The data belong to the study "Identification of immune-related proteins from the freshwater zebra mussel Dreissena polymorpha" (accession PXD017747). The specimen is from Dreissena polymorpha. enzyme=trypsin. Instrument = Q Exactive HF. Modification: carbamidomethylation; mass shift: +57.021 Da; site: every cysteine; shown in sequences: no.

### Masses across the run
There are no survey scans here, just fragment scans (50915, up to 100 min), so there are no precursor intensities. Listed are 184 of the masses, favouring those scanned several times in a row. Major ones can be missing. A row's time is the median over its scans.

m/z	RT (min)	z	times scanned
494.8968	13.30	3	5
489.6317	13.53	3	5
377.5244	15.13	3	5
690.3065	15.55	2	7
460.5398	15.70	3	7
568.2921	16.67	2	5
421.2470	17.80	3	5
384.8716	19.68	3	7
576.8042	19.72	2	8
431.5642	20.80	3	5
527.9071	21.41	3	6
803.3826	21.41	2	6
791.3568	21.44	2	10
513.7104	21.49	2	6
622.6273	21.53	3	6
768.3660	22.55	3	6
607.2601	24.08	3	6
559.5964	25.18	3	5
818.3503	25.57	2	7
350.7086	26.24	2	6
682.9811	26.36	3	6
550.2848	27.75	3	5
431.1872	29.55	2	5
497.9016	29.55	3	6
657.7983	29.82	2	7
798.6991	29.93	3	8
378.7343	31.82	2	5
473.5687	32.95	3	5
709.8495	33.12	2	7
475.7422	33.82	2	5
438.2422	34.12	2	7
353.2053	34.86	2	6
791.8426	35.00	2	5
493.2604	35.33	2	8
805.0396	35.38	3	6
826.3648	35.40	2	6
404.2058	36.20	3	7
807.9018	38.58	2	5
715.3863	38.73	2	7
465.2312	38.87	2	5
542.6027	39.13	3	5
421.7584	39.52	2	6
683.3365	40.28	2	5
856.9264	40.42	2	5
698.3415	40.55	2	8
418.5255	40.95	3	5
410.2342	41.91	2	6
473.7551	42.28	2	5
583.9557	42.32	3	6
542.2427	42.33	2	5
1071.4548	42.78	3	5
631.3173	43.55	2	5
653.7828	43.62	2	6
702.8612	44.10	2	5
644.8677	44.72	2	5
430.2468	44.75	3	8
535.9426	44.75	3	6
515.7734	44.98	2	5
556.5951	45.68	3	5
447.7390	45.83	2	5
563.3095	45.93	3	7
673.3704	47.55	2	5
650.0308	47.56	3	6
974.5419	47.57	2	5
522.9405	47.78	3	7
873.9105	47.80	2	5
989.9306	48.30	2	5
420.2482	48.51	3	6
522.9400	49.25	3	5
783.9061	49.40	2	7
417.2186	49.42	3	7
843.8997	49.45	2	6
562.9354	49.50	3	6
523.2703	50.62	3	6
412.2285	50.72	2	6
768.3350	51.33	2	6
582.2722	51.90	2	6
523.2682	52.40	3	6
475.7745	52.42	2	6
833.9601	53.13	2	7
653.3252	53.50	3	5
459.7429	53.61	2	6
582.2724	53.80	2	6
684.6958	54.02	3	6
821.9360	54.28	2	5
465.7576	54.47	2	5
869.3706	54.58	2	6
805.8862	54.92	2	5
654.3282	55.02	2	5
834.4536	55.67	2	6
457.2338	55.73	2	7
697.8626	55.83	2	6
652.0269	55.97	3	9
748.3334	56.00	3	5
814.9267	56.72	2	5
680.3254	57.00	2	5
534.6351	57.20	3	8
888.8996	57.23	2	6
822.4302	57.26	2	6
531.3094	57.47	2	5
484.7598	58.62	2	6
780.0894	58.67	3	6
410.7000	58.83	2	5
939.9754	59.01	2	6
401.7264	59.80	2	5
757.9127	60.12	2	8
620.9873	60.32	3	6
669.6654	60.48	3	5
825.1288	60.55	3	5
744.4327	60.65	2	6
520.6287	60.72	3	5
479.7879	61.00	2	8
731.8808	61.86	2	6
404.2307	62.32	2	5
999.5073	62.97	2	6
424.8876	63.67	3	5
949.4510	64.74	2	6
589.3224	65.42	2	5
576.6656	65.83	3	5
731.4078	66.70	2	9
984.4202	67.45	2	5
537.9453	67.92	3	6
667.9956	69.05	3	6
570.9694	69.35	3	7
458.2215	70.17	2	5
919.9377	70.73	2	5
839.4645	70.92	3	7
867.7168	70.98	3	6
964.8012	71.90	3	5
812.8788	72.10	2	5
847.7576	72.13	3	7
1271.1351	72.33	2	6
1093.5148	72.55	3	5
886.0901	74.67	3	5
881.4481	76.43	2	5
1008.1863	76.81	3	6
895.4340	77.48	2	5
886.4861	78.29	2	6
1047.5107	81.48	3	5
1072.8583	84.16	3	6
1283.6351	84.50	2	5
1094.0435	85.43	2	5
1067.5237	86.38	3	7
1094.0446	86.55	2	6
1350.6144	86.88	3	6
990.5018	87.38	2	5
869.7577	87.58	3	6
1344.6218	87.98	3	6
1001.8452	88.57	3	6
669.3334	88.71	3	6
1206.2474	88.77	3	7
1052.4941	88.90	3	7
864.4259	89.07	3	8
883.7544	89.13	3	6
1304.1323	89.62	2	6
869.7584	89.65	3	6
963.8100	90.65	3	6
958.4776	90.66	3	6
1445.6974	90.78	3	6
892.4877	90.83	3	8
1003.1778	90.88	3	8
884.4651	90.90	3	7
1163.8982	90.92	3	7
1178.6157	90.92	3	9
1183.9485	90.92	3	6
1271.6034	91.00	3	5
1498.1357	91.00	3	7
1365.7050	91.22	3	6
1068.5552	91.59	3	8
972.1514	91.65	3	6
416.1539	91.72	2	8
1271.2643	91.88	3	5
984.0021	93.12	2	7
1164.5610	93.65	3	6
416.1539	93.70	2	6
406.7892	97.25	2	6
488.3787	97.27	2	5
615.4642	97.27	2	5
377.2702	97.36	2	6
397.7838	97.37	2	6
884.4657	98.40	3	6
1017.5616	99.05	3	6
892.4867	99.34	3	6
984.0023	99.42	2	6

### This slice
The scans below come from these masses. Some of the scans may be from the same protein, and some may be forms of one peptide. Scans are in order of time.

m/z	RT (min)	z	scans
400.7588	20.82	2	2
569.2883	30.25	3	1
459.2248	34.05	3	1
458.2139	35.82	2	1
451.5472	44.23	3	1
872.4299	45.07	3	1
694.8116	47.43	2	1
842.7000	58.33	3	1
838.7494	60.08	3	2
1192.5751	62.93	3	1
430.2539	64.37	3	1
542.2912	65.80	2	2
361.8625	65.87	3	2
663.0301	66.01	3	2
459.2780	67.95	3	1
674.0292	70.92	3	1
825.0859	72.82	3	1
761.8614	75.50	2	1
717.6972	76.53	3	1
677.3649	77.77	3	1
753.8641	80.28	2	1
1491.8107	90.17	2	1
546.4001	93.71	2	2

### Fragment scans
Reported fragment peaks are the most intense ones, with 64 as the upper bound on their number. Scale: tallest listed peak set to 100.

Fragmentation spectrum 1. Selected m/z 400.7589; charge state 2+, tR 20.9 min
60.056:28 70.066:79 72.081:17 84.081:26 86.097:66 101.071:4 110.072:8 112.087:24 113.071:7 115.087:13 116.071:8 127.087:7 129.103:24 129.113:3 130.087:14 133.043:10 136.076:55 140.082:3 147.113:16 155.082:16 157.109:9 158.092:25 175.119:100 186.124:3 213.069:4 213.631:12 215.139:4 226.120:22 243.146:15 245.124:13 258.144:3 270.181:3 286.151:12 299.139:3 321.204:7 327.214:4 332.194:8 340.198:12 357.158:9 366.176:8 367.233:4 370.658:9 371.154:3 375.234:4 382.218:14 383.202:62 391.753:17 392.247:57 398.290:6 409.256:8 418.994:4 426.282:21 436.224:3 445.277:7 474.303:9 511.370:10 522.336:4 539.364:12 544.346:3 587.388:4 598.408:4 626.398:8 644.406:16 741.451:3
Candidate: RGIVISR
How sure: 99%
Other candidates: none
Annotated peaks:
mz,ion
175.119,y1
86.097,imm L/I
392.247,parent-NH3^2
158.092,y1-NH3
112.087,imm R-NH3
426.282,b4
72.081,imm V
391.753,parent-H2O^2
644.406,y6
245.124,y2-NH3
539.364,b5
511.370,a5
157.109,y1-H2O
474.303,y4
409.256,b4-NH3
626.398,b6
398.290,a4
327.214,b3
375.234,y3
587.388,y5
522.336,b5-NH3
270.181,int. GIV
129.113,a1

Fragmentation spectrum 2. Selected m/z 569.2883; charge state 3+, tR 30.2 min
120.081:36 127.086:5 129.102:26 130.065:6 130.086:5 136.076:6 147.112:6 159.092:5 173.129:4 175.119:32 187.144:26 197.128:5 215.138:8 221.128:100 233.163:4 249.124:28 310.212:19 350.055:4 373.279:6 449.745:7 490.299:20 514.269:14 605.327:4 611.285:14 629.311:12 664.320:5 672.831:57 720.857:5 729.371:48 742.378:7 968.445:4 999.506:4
Candidate: TFISTEERHDTITR
How sure: 99%
Other candidates: none
Annotated peaks:
mz,ion
221.128,a2
672.831,y11^2
729.371,y12^2
120.081,imm F
175.119,y1
249.124,b2
187.144,int. TI-CO
490.299,y4
514.269,y8^2
629.311,y10^2
215.138,int. TI
449.745,y7^2
742.378,y6
197.128,int. TI-H2O
664.320,y11-NH3^2
720.857,y12-NH3^2
605.327,y5

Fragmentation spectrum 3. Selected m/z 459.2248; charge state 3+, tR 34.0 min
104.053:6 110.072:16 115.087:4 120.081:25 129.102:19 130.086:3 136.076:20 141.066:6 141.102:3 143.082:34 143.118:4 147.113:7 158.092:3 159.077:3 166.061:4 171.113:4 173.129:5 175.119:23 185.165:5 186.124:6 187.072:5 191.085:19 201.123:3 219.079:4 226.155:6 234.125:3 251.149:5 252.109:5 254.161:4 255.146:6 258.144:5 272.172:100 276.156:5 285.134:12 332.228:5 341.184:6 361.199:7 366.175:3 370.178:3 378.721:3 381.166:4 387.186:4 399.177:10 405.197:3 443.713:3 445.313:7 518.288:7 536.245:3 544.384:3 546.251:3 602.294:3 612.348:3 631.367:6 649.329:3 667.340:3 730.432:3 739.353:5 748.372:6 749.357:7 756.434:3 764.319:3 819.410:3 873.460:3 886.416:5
Candidate: SMFHNFPKDPR
How sure: 95%
Other candidates: none
Annotated peaks:
mz,ion
272.172,y2
120.081,imm F
175.119,y1
191.085,a2
110.072,imm H
285.134,int. FH
399.177,int. FHN
255.146,y2-NH3
341.184,int. PKD
226.155,int. PK
104.053,imm M
252.109,b4^2
219.079,b2
254.161,y2-H2O
764.319,b6
158.092,y1-NH3
612.348,y5
873.460,y7
Further peaks fit a co-eluting peptide: LHDTSIYVLGKK, charge 3, m/z 458.60; its peaks: y1 147.113, b2 251.149, y3 332.228, b3 366.175, y4 445.313, y5 544.384, b6 667.340

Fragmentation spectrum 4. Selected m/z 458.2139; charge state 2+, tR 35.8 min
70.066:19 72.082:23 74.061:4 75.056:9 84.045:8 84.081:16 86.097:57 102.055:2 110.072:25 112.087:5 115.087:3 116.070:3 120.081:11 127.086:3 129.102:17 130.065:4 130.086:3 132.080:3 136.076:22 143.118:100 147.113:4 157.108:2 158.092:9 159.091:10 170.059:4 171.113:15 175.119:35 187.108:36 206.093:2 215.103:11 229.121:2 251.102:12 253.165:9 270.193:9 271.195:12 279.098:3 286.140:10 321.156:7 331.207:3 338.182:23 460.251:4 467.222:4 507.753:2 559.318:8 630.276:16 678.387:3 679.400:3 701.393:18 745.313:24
Candidate: GIDYEYR
How sure: 98%
Other candidates: none
Annotated peaks:
mz,ion
143.118,a2
86.097,imm L/I
175.119,y1
745.313,y5
338.182,y2
136.076,imm Y
171.113,b2
251.102,int. DY-CO
286.140,b3
158.092,y1-NH3
84.045,imm E-H2O
321.156,y2-NH3
112.087,imm R-NH3
467.222,y3
279.098,int. DY
157.108,y1-H2O
102.055,imm E

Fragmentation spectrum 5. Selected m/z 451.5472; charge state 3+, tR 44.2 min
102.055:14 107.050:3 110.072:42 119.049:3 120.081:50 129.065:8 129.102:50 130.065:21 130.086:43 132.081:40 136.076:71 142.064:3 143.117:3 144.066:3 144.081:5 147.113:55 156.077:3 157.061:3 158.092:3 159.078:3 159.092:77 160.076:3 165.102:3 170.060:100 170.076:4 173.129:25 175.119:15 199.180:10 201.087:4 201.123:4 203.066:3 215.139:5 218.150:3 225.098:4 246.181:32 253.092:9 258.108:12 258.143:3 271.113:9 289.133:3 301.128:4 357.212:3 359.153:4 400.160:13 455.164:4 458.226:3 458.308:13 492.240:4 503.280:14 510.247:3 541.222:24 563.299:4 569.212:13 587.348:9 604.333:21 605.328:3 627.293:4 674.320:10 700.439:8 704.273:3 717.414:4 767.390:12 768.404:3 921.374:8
Candidate: WFDHYTGAEVK
How sure: 99%
Other candidates: none
Annotated peaks:
mz,ion
159.092,imm W
136.076,imm Y
147.113,y1
129.102,y1-H2O
120.081,imm F
130.086,y1-NH3
110.072,imm H
246.181,y2
604.333,y6
102.055,imm E
503.280,y5
400.160,int. FDH
767.390,y7
258.108,int. GAE
253.092,int. DH
129.065,int. GA
301.128,int. HY
225.098,int. DH-CO
201.087,int. AE
359.153,int. TGAE
159.078,int. TG
510.247,y9^2
357.212,y3-H2O

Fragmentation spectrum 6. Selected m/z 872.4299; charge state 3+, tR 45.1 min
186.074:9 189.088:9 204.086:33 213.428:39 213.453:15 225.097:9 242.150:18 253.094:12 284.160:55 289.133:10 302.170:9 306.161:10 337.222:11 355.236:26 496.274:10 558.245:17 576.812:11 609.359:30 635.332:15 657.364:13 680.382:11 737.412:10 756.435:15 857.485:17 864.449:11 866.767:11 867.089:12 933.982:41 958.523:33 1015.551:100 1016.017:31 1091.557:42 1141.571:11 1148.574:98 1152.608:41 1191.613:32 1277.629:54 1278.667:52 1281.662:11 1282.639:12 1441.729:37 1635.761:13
Candidate: WFDHYTGAEVKEHGTTVTVNAPR
How sure: 90%
Other candidates: none
Annotated peaks:
mz,ion
1015.551,y10
284.160,int. TTV-H2O
1152.608,y11
933.982,y18^2
958.523,y9
857.485,y8
756.435,y7
657.364,y6
576.812,y11^2
1281.662,y12
1141.571,y21^2
866.767,parent-NH3^3
306.161,a2
302.170,int. TTV

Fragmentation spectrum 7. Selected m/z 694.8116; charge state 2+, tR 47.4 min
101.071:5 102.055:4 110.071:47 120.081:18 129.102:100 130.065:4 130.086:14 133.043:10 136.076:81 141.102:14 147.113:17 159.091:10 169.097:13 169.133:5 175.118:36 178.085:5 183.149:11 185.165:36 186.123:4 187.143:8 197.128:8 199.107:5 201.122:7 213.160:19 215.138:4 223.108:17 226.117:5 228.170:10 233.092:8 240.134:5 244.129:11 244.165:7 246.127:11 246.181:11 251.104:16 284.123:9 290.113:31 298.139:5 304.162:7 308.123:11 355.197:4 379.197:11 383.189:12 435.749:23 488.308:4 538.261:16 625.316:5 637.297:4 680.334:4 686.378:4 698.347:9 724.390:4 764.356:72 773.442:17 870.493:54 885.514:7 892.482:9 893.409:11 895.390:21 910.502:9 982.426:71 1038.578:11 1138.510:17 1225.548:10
Candidate: YSGVSMPEAYER
How sure: 99%
Other candidates: none
Annotated peaks:
mz,ion
136.076,imm Y
764.356,y6
982.426,y8
175.118,y1
290.113,b3-H2O
895.390,y7
1138.510,y10
223.108,a2
251.104,b2
538.261,y4
308.123,b3
244.129,int. SGV
1225.548,y11
233.092,b2-H2O
304.162,y2
298.139,int. PEA
226.117,int. SGV-H2O
102.055,imm E

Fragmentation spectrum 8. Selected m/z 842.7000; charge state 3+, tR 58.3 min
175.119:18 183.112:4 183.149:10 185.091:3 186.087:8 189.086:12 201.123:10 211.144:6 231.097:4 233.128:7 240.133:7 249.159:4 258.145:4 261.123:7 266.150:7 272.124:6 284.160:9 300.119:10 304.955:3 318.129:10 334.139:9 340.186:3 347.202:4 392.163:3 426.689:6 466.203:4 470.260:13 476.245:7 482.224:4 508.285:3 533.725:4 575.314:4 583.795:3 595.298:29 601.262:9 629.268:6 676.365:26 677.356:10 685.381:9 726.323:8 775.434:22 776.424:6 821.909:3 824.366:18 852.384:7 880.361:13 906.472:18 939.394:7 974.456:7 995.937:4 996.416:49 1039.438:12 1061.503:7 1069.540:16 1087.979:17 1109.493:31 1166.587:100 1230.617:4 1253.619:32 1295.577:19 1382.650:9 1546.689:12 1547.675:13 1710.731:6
Candidate: STYPSSGHYGGHWLGDNDSFWR
How sure: 99%
Other candidates: none
Annotated peaks:
mz,ion
996.416,y8
1109.493,y9
595.298,y4
1295.577,y10
175.119,y1
824.366,y6
1087.979,y19^2
1039.438,y18^2
189.086,b2
1546.689,y13
334.139,b3-H2O
939.394,y7
629.268,int. PSSGHY
272.124,int. PSS
995.937,y17^2
466.203,int. PSSGH
Further peaks fit a co-eluting peptide: LSTESPYMVTVETAR, charge 2, m/z 842.42; its peaks: b2 201.123, y3 347.202, y4 476.245, y5 575.314, y6 676.365, y7 775.434, y8 906.472, y9 1069.540, y10 1166.587, y11 1253.619

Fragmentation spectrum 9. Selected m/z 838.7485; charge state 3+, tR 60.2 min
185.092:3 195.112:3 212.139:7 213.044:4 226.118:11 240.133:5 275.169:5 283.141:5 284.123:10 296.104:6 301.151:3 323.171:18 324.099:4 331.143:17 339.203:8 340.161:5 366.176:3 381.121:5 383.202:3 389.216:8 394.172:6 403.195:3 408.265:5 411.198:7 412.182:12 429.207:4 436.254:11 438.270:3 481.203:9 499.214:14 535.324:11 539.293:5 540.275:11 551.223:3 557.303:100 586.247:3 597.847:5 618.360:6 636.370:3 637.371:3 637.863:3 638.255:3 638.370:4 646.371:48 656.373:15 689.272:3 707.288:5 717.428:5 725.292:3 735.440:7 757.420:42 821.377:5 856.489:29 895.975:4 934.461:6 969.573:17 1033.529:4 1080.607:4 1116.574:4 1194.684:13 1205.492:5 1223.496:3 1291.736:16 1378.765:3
Candidate: GLCYGSSPGEQSPPQLVTVPANGAK
How sure: 75%
Other candidates: another sequence or form (25%)
Annotated peaks:
mz,ion
557.303,y6
646.371,y13^2
757.420,y8
856.489,y9
323.171,int. PPQ
969.573,y10
331.143,b3
1291.736,y13
656.373,y7
499.214,int. PGEQS
1194.684,y12
412.182,int. PGEQ
226.118,int. PQ
540.275,y6-NH3
436.254,int. PPQL
535.324,int. PPQLV
284.123,int. PGE
389.216,y4
339.203,int. PQL
411.198,int. PANGA
296.104,int. CY-CO
275.169,y3
381.121,int. CYG
283.141,int. PAN
1205.492,b12-H2O
597.847,y12^2
707.288,b7-H2O
340.161,int. PANG
638.370,y13-NH3^2 iso1
324.099,int. CY
1080.607,y11-NH3
1223.496,b12
725.292,b7
195.112,y4^2
637.371,y13-H2O^2
551.223,b5
438.270,int. PQLV
1378.765,y14
636.370,int. PPQLVT
637.863,y13-NH3^2
185.092,int. SP
638.255,b6

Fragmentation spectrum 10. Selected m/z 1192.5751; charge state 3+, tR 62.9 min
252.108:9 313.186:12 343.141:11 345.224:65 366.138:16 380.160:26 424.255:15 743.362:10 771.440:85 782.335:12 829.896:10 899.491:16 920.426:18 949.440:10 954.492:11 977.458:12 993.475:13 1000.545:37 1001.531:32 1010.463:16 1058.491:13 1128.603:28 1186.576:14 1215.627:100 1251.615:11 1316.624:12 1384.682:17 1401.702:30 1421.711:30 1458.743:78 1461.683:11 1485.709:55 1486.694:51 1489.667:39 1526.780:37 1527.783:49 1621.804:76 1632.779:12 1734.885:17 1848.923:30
Candidate: ALQGENGEFKHYDVHNLYGWSQTQPTLDAVR isolated at M+2
How sure: 85%
Other candidates: ALQGEN[+0.9840]GEFKHYDVHNLYGWSQTQPTLDAVR isolated at M+1 (5%)
Annotated peaks, taking the likeliest candidate:
mz,ion
1215.627,y11
771.440,y7
1458.743,y13
1621.804,y14
345.224,y3
1489.667,b13
1000.545,y9
1401.702,y12
1848.923,y16
1128.603,y10
920.426,b16^2
1384.682,y12-NH3
1734.885,y15
899.491,y8
1058.491,b18^2
313.186,b3
782.335,b8-NH3
1461.683,a13
252.108,int. HN

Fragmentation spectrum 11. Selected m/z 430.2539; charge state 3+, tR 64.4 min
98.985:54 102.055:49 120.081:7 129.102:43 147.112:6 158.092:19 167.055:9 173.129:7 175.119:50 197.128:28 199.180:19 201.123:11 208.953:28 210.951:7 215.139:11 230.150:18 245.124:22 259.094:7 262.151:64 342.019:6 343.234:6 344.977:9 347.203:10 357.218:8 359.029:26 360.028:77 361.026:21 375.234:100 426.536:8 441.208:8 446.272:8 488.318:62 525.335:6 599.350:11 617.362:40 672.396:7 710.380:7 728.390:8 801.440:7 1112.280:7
Candidate: TKLSLEELLSR
How sure: 99%
Other candidates: none
Annotated peaks:
mz,ion
375.234,y3
262.151,y2
488.318,y4
175.119,y1
102.055,imm E
617.362,y5
245.124,y2-NH3
158.092,y1-NH3
230.150,b2
599.350,y5-H2O
201.123,int. LS
728.390,y6-H2O
259.094,int. EE
173.129,int. LS-CO
672.396,b6
801.440,b7
525.335,b5-H2O
343.234,b3

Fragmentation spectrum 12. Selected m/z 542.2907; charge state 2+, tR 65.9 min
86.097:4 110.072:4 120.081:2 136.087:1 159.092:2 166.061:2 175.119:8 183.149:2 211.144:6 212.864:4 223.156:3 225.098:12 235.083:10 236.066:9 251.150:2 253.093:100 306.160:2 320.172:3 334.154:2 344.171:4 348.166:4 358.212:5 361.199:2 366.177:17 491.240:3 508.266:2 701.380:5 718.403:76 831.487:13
Candidate: DHIPLFWR
How sure: 99%
Other candidates: none
Annotated peaks:
mz,ion
253.093,b2
718.403,y5
366.177,b3
831.487,y6
225.098,a2
235.083,b2-H2O
175.119,y1
211.144,int. IP
358.212,int. PLF
701.380,y5-NH3
86.097,imm L/I
348.166,b3-H2O
344.171,y2-NH3
110.072,imm H
223.156,int. HI-CO
491.240,y3-NH3
183.149,int. IP-CO
334.154,int. FW
120.081,imm F
159.092,imm W
508.266,y3
361.199,y2
251.150,int. HI
306.160,int. FW-CO

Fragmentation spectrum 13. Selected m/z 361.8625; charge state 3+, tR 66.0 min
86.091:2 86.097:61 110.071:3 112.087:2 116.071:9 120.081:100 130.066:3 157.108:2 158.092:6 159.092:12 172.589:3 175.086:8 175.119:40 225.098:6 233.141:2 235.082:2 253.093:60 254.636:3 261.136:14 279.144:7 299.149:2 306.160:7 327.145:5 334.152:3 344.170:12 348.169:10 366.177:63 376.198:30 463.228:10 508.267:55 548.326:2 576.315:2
Same neutral mass as scan 12, in a different charge state and at about the same time. The peaks in common include that scan's b2, b3, y1 and y3.
Candidate: DHIPLFWR
How sure: 98%
Other candidates: none
Annotated peaks:
mz,ion
120.081,imm F
366.177,b3
86.097,imm L/I
253.093,b2
508.267,y3
175.119,y1
159.092,imm W
344.170,y2-NH3
463.228,b4
348.169,b3-H2O
306.160,int. FW-CO
225.098,a2
158.092,y1-NH3
172.589,y2-NH3^2
110.071,imm H
254.636,y3^2
334.152,int. FW
235.082,b2-H2O
112.087,imm R-NH3
576.315,b5
157.108,y1-H2O

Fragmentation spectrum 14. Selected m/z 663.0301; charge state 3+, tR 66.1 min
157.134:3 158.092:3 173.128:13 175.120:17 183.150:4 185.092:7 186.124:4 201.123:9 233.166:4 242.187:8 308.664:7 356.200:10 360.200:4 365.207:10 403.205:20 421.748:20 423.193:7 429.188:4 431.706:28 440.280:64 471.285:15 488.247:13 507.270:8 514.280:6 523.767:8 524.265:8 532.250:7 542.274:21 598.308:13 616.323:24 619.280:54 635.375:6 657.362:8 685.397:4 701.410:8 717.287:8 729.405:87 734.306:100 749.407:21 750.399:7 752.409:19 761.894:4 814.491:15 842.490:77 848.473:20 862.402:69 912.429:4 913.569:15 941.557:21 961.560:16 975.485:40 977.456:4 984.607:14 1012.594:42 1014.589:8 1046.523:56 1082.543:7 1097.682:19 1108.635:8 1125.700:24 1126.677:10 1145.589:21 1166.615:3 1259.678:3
Candidate: RNPFTLLVALKDSENGGR
How sure: 99%
Other candidates: none
Annotated peaks:
mz,ion
734.306,y7
729.405,b6
842.490,b7
862.402,y8
1046.523,y10
619.280,y6
1012.594,b9
975.485,y9
431.706,y8^2
616.323,b5
941.557,b8
1145.589,y11
421.748,b7^2
403.205,y4
175.120,y1
913.569,a8
814.491,a7
471.285,b8^2
598.308,b5-H2O
488.247,y9^2
365.207,b6^2
356.200,b6-H2O^2
701.410,a6
717.287,y7-NH3
524.265,y10^2 iso1
523.767,y10^2
242.187,int. LK
532.250,y5
308.664,b5^2
423.193,y8-NH3^2
158.092,y1-NH3

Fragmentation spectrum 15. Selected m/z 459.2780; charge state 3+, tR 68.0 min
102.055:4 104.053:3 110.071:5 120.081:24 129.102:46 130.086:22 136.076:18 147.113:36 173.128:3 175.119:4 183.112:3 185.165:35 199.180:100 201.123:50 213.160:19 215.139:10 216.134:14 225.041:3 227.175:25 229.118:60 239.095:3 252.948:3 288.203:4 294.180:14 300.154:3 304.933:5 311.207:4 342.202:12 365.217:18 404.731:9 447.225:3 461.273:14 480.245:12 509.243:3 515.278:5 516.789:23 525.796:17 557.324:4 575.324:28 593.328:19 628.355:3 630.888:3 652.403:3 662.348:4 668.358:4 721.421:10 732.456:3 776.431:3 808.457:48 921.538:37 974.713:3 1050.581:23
Candidate: IIVELSKLDAFK
How sure: 99%
Other candidates: none
Annotated peaks:
mz,ion
199.180,a2
229.118,int. VE
201.123,int. LS
808.457,y7
129.102,y1-H2O
921.538,y8
147.113,y1
185.165,int. IV-CO
575.324,y10^2
227.175,b2
120.081,imm F
516.789,y9-H2O^2
1050.581,y9
130.086,y1-NH3
593.328,y5
213.160,int. IV
365.217,y3
525.796,y9^2
294.180,y2
216.134,int. SK
461.273,y8^2
480.245,y4
342.202,int. IVE
721.421,y6
404.731,y7^2
102.055,imm E
183.112,y3^2
447.225,int. LDAF
173.128,int. LS-CO
300.154,int. LDA

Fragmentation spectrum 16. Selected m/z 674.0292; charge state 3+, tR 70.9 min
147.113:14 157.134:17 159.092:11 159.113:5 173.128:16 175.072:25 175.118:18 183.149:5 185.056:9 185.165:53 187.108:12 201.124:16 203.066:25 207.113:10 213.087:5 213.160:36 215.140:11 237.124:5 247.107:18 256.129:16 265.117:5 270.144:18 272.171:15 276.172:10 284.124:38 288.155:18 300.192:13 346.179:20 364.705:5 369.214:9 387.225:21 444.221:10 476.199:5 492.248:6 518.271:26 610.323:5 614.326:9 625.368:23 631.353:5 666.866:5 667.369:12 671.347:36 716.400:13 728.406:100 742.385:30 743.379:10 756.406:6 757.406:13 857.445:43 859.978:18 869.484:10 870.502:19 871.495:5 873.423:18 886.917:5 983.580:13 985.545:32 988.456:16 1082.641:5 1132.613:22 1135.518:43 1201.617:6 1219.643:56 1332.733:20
Candidate: DSVSSIVISFKEPIGTQGR
How sure: 99%
Other candidates: none
Annotated peaks:
mz,ion
728.406,y7
1219.643,y11
185.165,int. IV-CO
857.445,y8
284.124,b3-H2O
213.160,int. IV
985.545,y9
518.271,y5
175.072,a2
203.066,b2
1132.613,y10
387.225,int. VSSI
1332.733,y12
175.118,y1
859.978,y16^2
270.144,int. SSI-H2O
288.155,int. SSI
201.124,int. SI
173.128,int. SI-CO
300.192,int. SIV
716.400,y13^2
187.108,int. SV
276.172,int. FK
444.221,y4-NH3
614.326,y6-NH3
369.214,int. PIGT
185.056,b2-H2O
1201.617,y11-H2O
492.248,int. SFKE
610.323,y11^2
631.353,y6
159.113,int. SV-CO
476.199,b5
364.705,y7^2
666.866,y12^2

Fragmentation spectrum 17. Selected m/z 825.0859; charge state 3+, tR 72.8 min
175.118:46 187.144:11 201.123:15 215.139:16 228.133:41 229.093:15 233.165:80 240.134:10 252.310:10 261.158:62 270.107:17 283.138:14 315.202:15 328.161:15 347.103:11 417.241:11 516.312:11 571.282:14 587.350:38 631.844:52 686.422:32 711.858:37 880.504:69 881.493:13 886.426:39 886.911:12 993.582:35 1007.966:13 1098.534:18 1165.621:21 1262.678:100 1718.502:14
Candidate: FLINNVYGECPGDIGHVAVIER isolated at M+1
How sure: 98%
Other candidates: none
Annotated peaks:
mz,ion
1262.678,y12
233.165,a2
880.504,y8
261.158,b2
631.844,y12^2
175.118,y1
228.133,int. IN
886.426,y16^2
587.350,y5
711.858,y13^2
993.582,y9
686.422,y6
1165.621,y11
270.107,int. PGD
229.093,int. NN
328.161,int. NNV
417.241,y3
516.312,y4
347.103,int. GEC

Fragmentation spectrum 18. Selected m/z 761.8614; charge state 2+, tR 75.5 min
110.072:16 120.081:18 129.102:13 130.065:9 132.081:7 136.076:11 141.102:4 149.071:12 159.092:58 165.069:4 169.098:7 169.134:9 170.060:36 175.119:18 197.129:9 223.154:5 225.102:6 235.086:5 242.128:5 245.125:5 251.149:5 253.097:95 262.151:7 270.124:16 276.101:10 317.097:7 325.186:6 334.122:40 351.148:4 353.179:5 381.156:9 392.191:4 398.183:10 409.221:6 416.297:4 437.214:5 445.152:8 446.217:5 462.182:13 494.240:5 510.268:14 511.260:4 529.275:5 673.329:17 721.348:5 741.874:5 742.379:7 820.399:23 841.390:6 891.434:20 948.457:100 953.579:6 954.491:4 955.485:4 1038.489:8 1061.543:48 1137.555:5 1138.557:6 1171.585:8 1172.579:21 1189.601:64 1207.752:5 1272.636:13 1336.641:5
Candidate: WM[+15.9949]QLGAFYTFSR
How sure: 99%
Other candidates: none
Annotated peaks:
mz,ion
948.457,y8
1189.601,y10
159.092,imm W
1061.543,y9
334.122,b2
820.399,y6
1172.579,y10-NH3
891.434,y7
120.081,imm F
175.119,y1
673.329,y5
270.124,b2-CH4SO
510.268,y4
462.182,b3
1272.636,y11-CH4SO
136.076,imm Y
398.183,b3-CH4SO
276.101,int. M[+15.9949]Q
445.152,b3-NH3
1171.585,y10-H2O
262.151,y2
409.221,y3
245.125,y2-NH3
1336.641,y11
446.217,y7^2
437.214,y7-H2O^2
392.191,y3-NH3

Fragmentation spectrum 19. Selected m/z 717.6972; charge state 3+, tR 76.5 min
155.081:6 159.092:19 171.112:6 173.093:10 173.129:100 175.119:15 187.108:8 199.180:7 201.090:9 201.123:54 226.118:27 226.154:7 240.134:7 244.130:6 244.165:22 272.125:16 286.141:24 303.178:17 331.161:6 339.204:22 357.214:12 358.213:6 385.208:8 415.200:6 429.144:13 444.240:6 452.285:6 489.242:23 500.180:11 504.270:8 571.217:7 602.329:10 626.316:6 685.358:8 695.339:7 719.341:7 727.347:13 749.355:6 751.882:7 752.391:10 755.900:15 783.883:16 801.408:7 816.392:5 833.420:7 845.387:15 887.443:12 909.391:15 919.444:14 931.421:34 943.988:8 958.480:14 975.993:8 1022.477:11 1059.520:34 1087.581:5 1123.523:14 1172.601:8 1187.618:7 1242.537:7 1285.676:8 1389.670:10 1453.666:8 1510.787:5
Candidate: SLLGDVLSDKTLCM[+15.9949]IGEQR
How sure: 99%
Other candidates: none
Annotated peaks:
mz,ion
173.129,a2
201.123,b2
1059.520,y9-CH4SO
286.141,int. LGD
489.242,y4
303.178,y2
783.883,y13^2
272.125,int. GDV
175.119,y1
909.391,y7
919.444,y16^2
958.480,y8-CH4SO
1123.523,y9
727.347,y12^2
887.443,y16-CH4SO^2
1022.477,y8
602.329,y5
385.208,int. LGDV
943.988,y17-CH4SO^2
685.358,y6-CH4SO
1453.666,y12
975.993,y17^2
751.882,y13-CH4SO^2
1187.618,y10-CH4SO
833.420,y14^2
695.339,y12-CH4SO^2
749.355,y6
626.316,y10^2
331.161,int. SDK

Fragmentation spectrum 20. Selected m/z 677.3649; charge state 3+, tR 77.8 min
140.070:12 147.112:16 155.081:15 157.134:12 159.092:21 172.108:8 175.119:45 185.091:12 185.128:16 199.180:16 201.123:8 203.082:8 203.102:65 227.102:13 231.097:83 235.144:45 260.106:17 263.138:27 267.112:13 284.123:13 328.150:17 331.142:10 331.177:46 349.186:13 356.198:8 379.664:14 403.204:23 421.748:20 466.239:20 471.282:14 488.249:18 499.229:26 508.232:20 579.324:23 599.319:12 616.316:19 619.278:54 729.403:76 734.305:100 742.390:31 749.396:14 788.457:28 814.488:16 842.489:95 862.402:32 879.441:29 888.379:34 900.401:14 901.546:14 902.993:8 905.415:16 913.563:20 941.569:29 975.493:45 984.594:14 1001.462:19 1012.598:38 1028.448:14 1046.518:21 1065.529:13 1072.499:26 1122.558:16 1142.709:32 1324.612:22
Compared with scan 14, the neutral mass is about 43.00 Da heavier. Shared peaks include scan 14's b7^2, b8, b8^2, b9, y1, y4, y6 and y7. Shifted by that mass: scan 14's y8 to 905.415.
Candidate: RNPFTLLVALK[+43.0058]DSENGGR
How sure: 90%
Other candidates: none
Annotated peaks:
mz,ion
734.305,y7
842.489,b7
729.403,b6
619.278,y6
175.119,y1
1012.598,b9
888.379,y8-NH3
941.569,b8
1072.499,y10-NH3
403.204,y4
421.748,b7^2
913.563,a8
1001.462,y9-NH3
616.316,b5
814.488,a7
905.415,y8
471.282,b8^2
749.396,y14-H2O^2
984.594,a9
356.198,b6-H2O^2

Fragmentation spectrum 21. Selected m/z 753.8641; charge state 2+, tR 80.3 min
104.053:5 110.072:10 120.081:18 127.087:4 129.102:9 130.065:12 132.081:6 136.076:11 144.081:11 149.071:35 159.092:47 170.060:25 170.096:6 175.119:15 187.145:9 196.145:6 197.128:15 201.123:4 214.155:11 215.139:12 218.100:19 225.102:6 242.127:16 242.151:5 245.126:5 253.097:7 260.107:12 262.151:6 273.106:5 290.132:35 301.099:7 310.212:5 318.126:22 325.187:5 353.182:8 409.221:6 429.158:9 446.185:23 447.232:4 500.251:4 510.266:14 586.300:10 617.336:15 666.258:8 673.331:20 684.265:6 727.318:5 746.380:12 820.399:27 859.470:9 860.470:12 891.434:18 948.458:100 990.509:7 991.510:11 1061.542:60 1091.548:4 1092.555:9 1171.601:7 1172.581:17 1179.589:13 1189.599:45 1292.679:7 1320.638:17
Against scan 18, this peptide measures about 15.99 Da lighter. Recurring here: scan 18's y3, y4, y5, y6, y7, y8, y9 and y10. Shifted by that mass: scan 18's b2 to 318.126, b3 to 446.185, y11 to 1320.638.
Candidate: WMQLGAFYTFSR
How sure: 99%
Other candidates: none
Annotated peaks:
mz,ion
948.458,y8
1061.542,y9
159.092,imm W
1189.599,y10
290.132,a2
820.399,y6
446.185,b3
318.126,b2
673.331,y5
891.434,y7
120.081,imm F
1320.638,y11
1172.581,y10-NH3
175.119,y1
510.266,y4
260.107,int. MQ
214.155,int. QL-CO
136.076,imm Y
586.300,y10-H2O^2
429.158,b3-NH3
1171.601,y10-H2O
409.221,y3
262.151,y2
242.151,int. QL
245.126,y2-NH3
104.053,imm M

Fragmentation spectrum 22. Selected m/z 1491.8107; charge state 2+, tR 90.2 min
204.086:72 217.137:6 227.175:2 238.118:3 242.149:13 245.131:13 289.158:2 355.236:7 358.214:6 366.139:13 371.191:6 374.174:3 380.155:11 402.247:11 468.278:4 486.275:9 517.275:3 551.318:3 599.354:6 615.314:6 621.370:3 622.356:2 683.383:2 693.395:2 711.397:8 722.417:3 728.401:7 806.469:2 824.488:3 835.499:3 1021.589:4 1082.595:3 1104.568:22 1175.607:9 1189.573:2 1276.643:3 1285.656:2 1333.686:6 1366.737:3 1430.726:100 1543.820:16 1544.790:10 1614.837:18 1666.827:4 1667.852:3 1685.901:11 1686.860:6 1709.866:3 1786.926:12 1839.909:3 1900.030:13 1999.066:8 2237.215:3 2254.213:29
Candidate: none found

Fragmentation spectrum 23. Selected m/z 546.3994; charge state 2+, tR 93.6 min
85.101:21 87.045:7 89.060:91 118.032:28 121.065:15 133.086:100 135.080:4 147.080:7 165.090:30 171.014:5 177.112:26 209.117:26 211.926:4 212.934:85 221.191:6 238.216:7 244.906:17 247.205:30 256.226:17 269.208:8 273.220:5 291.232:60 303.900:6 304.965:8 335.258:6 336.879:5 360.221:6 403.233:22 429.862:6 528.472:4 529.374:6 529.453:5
Candidate: unassigned

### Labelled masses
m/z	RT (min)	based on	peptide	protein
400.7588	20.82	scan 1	RGIVISR	Maltase (A0A9D3Y8W0)
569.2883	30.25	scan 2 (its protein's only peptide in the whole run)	TFISTEERHDTITR	phosphoenolpyruvate carboxykinase (GTP) (A0A9D4E797) (rests on one peptide)
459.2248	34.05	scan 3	SMFHNFPKDPR	Maltase (A0A9D3Y8W0)
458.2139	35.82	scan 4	GIDYEYR	maleylacetoacetate isomerase (A0A9D4L8X0)
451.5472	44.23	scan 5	WFDHYTGAEVK	Maltase (A0A9D3Y8W0)
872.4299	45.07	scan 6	WFDHYTGAEVKEHGTTVTVNAPR	Maltase (A0A9D3Y8W0)
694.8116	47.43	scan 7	YSGVSMPEAYER	Glucose-6-phosphate 1-dehydrogenase (A0A9D4NGH1)
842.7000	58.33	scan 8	STYPSSGHYGGHWLGDNDSFWR	Maltase (A0A9D3Y8W0)
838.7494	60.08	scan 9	GLCYGSSPGEQSPPQLVTVPANGAK (uncertain)	-
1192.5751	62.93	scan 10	ALQGENGEFKHYDVHNLYGWSQTQPTLDAVR isolated at M+2	Maltase (A0A9D3Y8W0)
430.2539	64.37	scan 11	TKLSLEELLSR	Glucose-6-phosphate 1-dehydrogenase (A0A9D4NGH1)
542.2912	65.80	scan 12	DHIPLFWR	Maltase (A0A9D3Y8W0)
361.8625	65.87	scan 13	DHIPLFWR	Maltase (A0A9D3Y8W0)
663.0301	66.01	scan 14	RNPFTLLVALKDSENGGR	Maltase (A0A9D3Y8W0)
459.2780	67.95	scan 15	IIVELSKLDAFK	maleylacetoacetate isomerase (A0A9D4L8X0)
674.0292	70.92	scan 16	DSVSSIVISFKEPIGTQGR	Glucose-6-phosphate 1-dehydrogenase (A0A9D4NGH1)
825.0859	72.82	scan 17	FLINNVYGECPGDIGHVAVIER isolated at M+1	Uncharacterized protein (A0A9D4HUG8)
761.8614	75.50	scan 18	WM[+15.9949]QLGAFYTFSR	Maltase (A0A9D3Y8W0)
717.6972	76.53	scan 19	SLLGDVLSDKTLCM[+15.9949]IGEQR	Maltase (A0A9D3Y8W0)
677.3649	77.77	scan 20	RNPFTLLVALK[+43.0058]DSENGGR	Maltase (A0A9D3Y8W0)
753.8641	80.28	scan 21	WMQLGAFYTFSR	Maltase (A0A9D3Y8W0)
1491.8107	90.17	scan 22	unlabelled	-
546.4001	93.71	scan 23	unlabelled	-

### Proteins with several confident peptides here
- Scans 1, 3, 5, 6, 8, 10, 12, 13, 14, 18, 19, 20 and 21: 10 peptides of Maltase (DPMN_083432, A0A9D3Y8W0). These scans cover residues 1536-1566, 1639-1650, 1801-1818, 2431-2449, 2481-2509, 2613-2623 and 2659-2689 of its 2752 residues.
- Scans 4 and 15: 2 peptides of maleylacetoacetate isomerase (DPMN_095973, A0A9D4L8X0). These scans cover residues 27-33 and 190-201 of its 218 residues.
- Scans 7, 11 and 16: 3 peptides of Glucose-6-phosphate 1-dehydrogenase (DPMN_018013, A0A9D4NGH1). These scans cover residues 84-94, 237-255 and 438-449 of its 525 residues.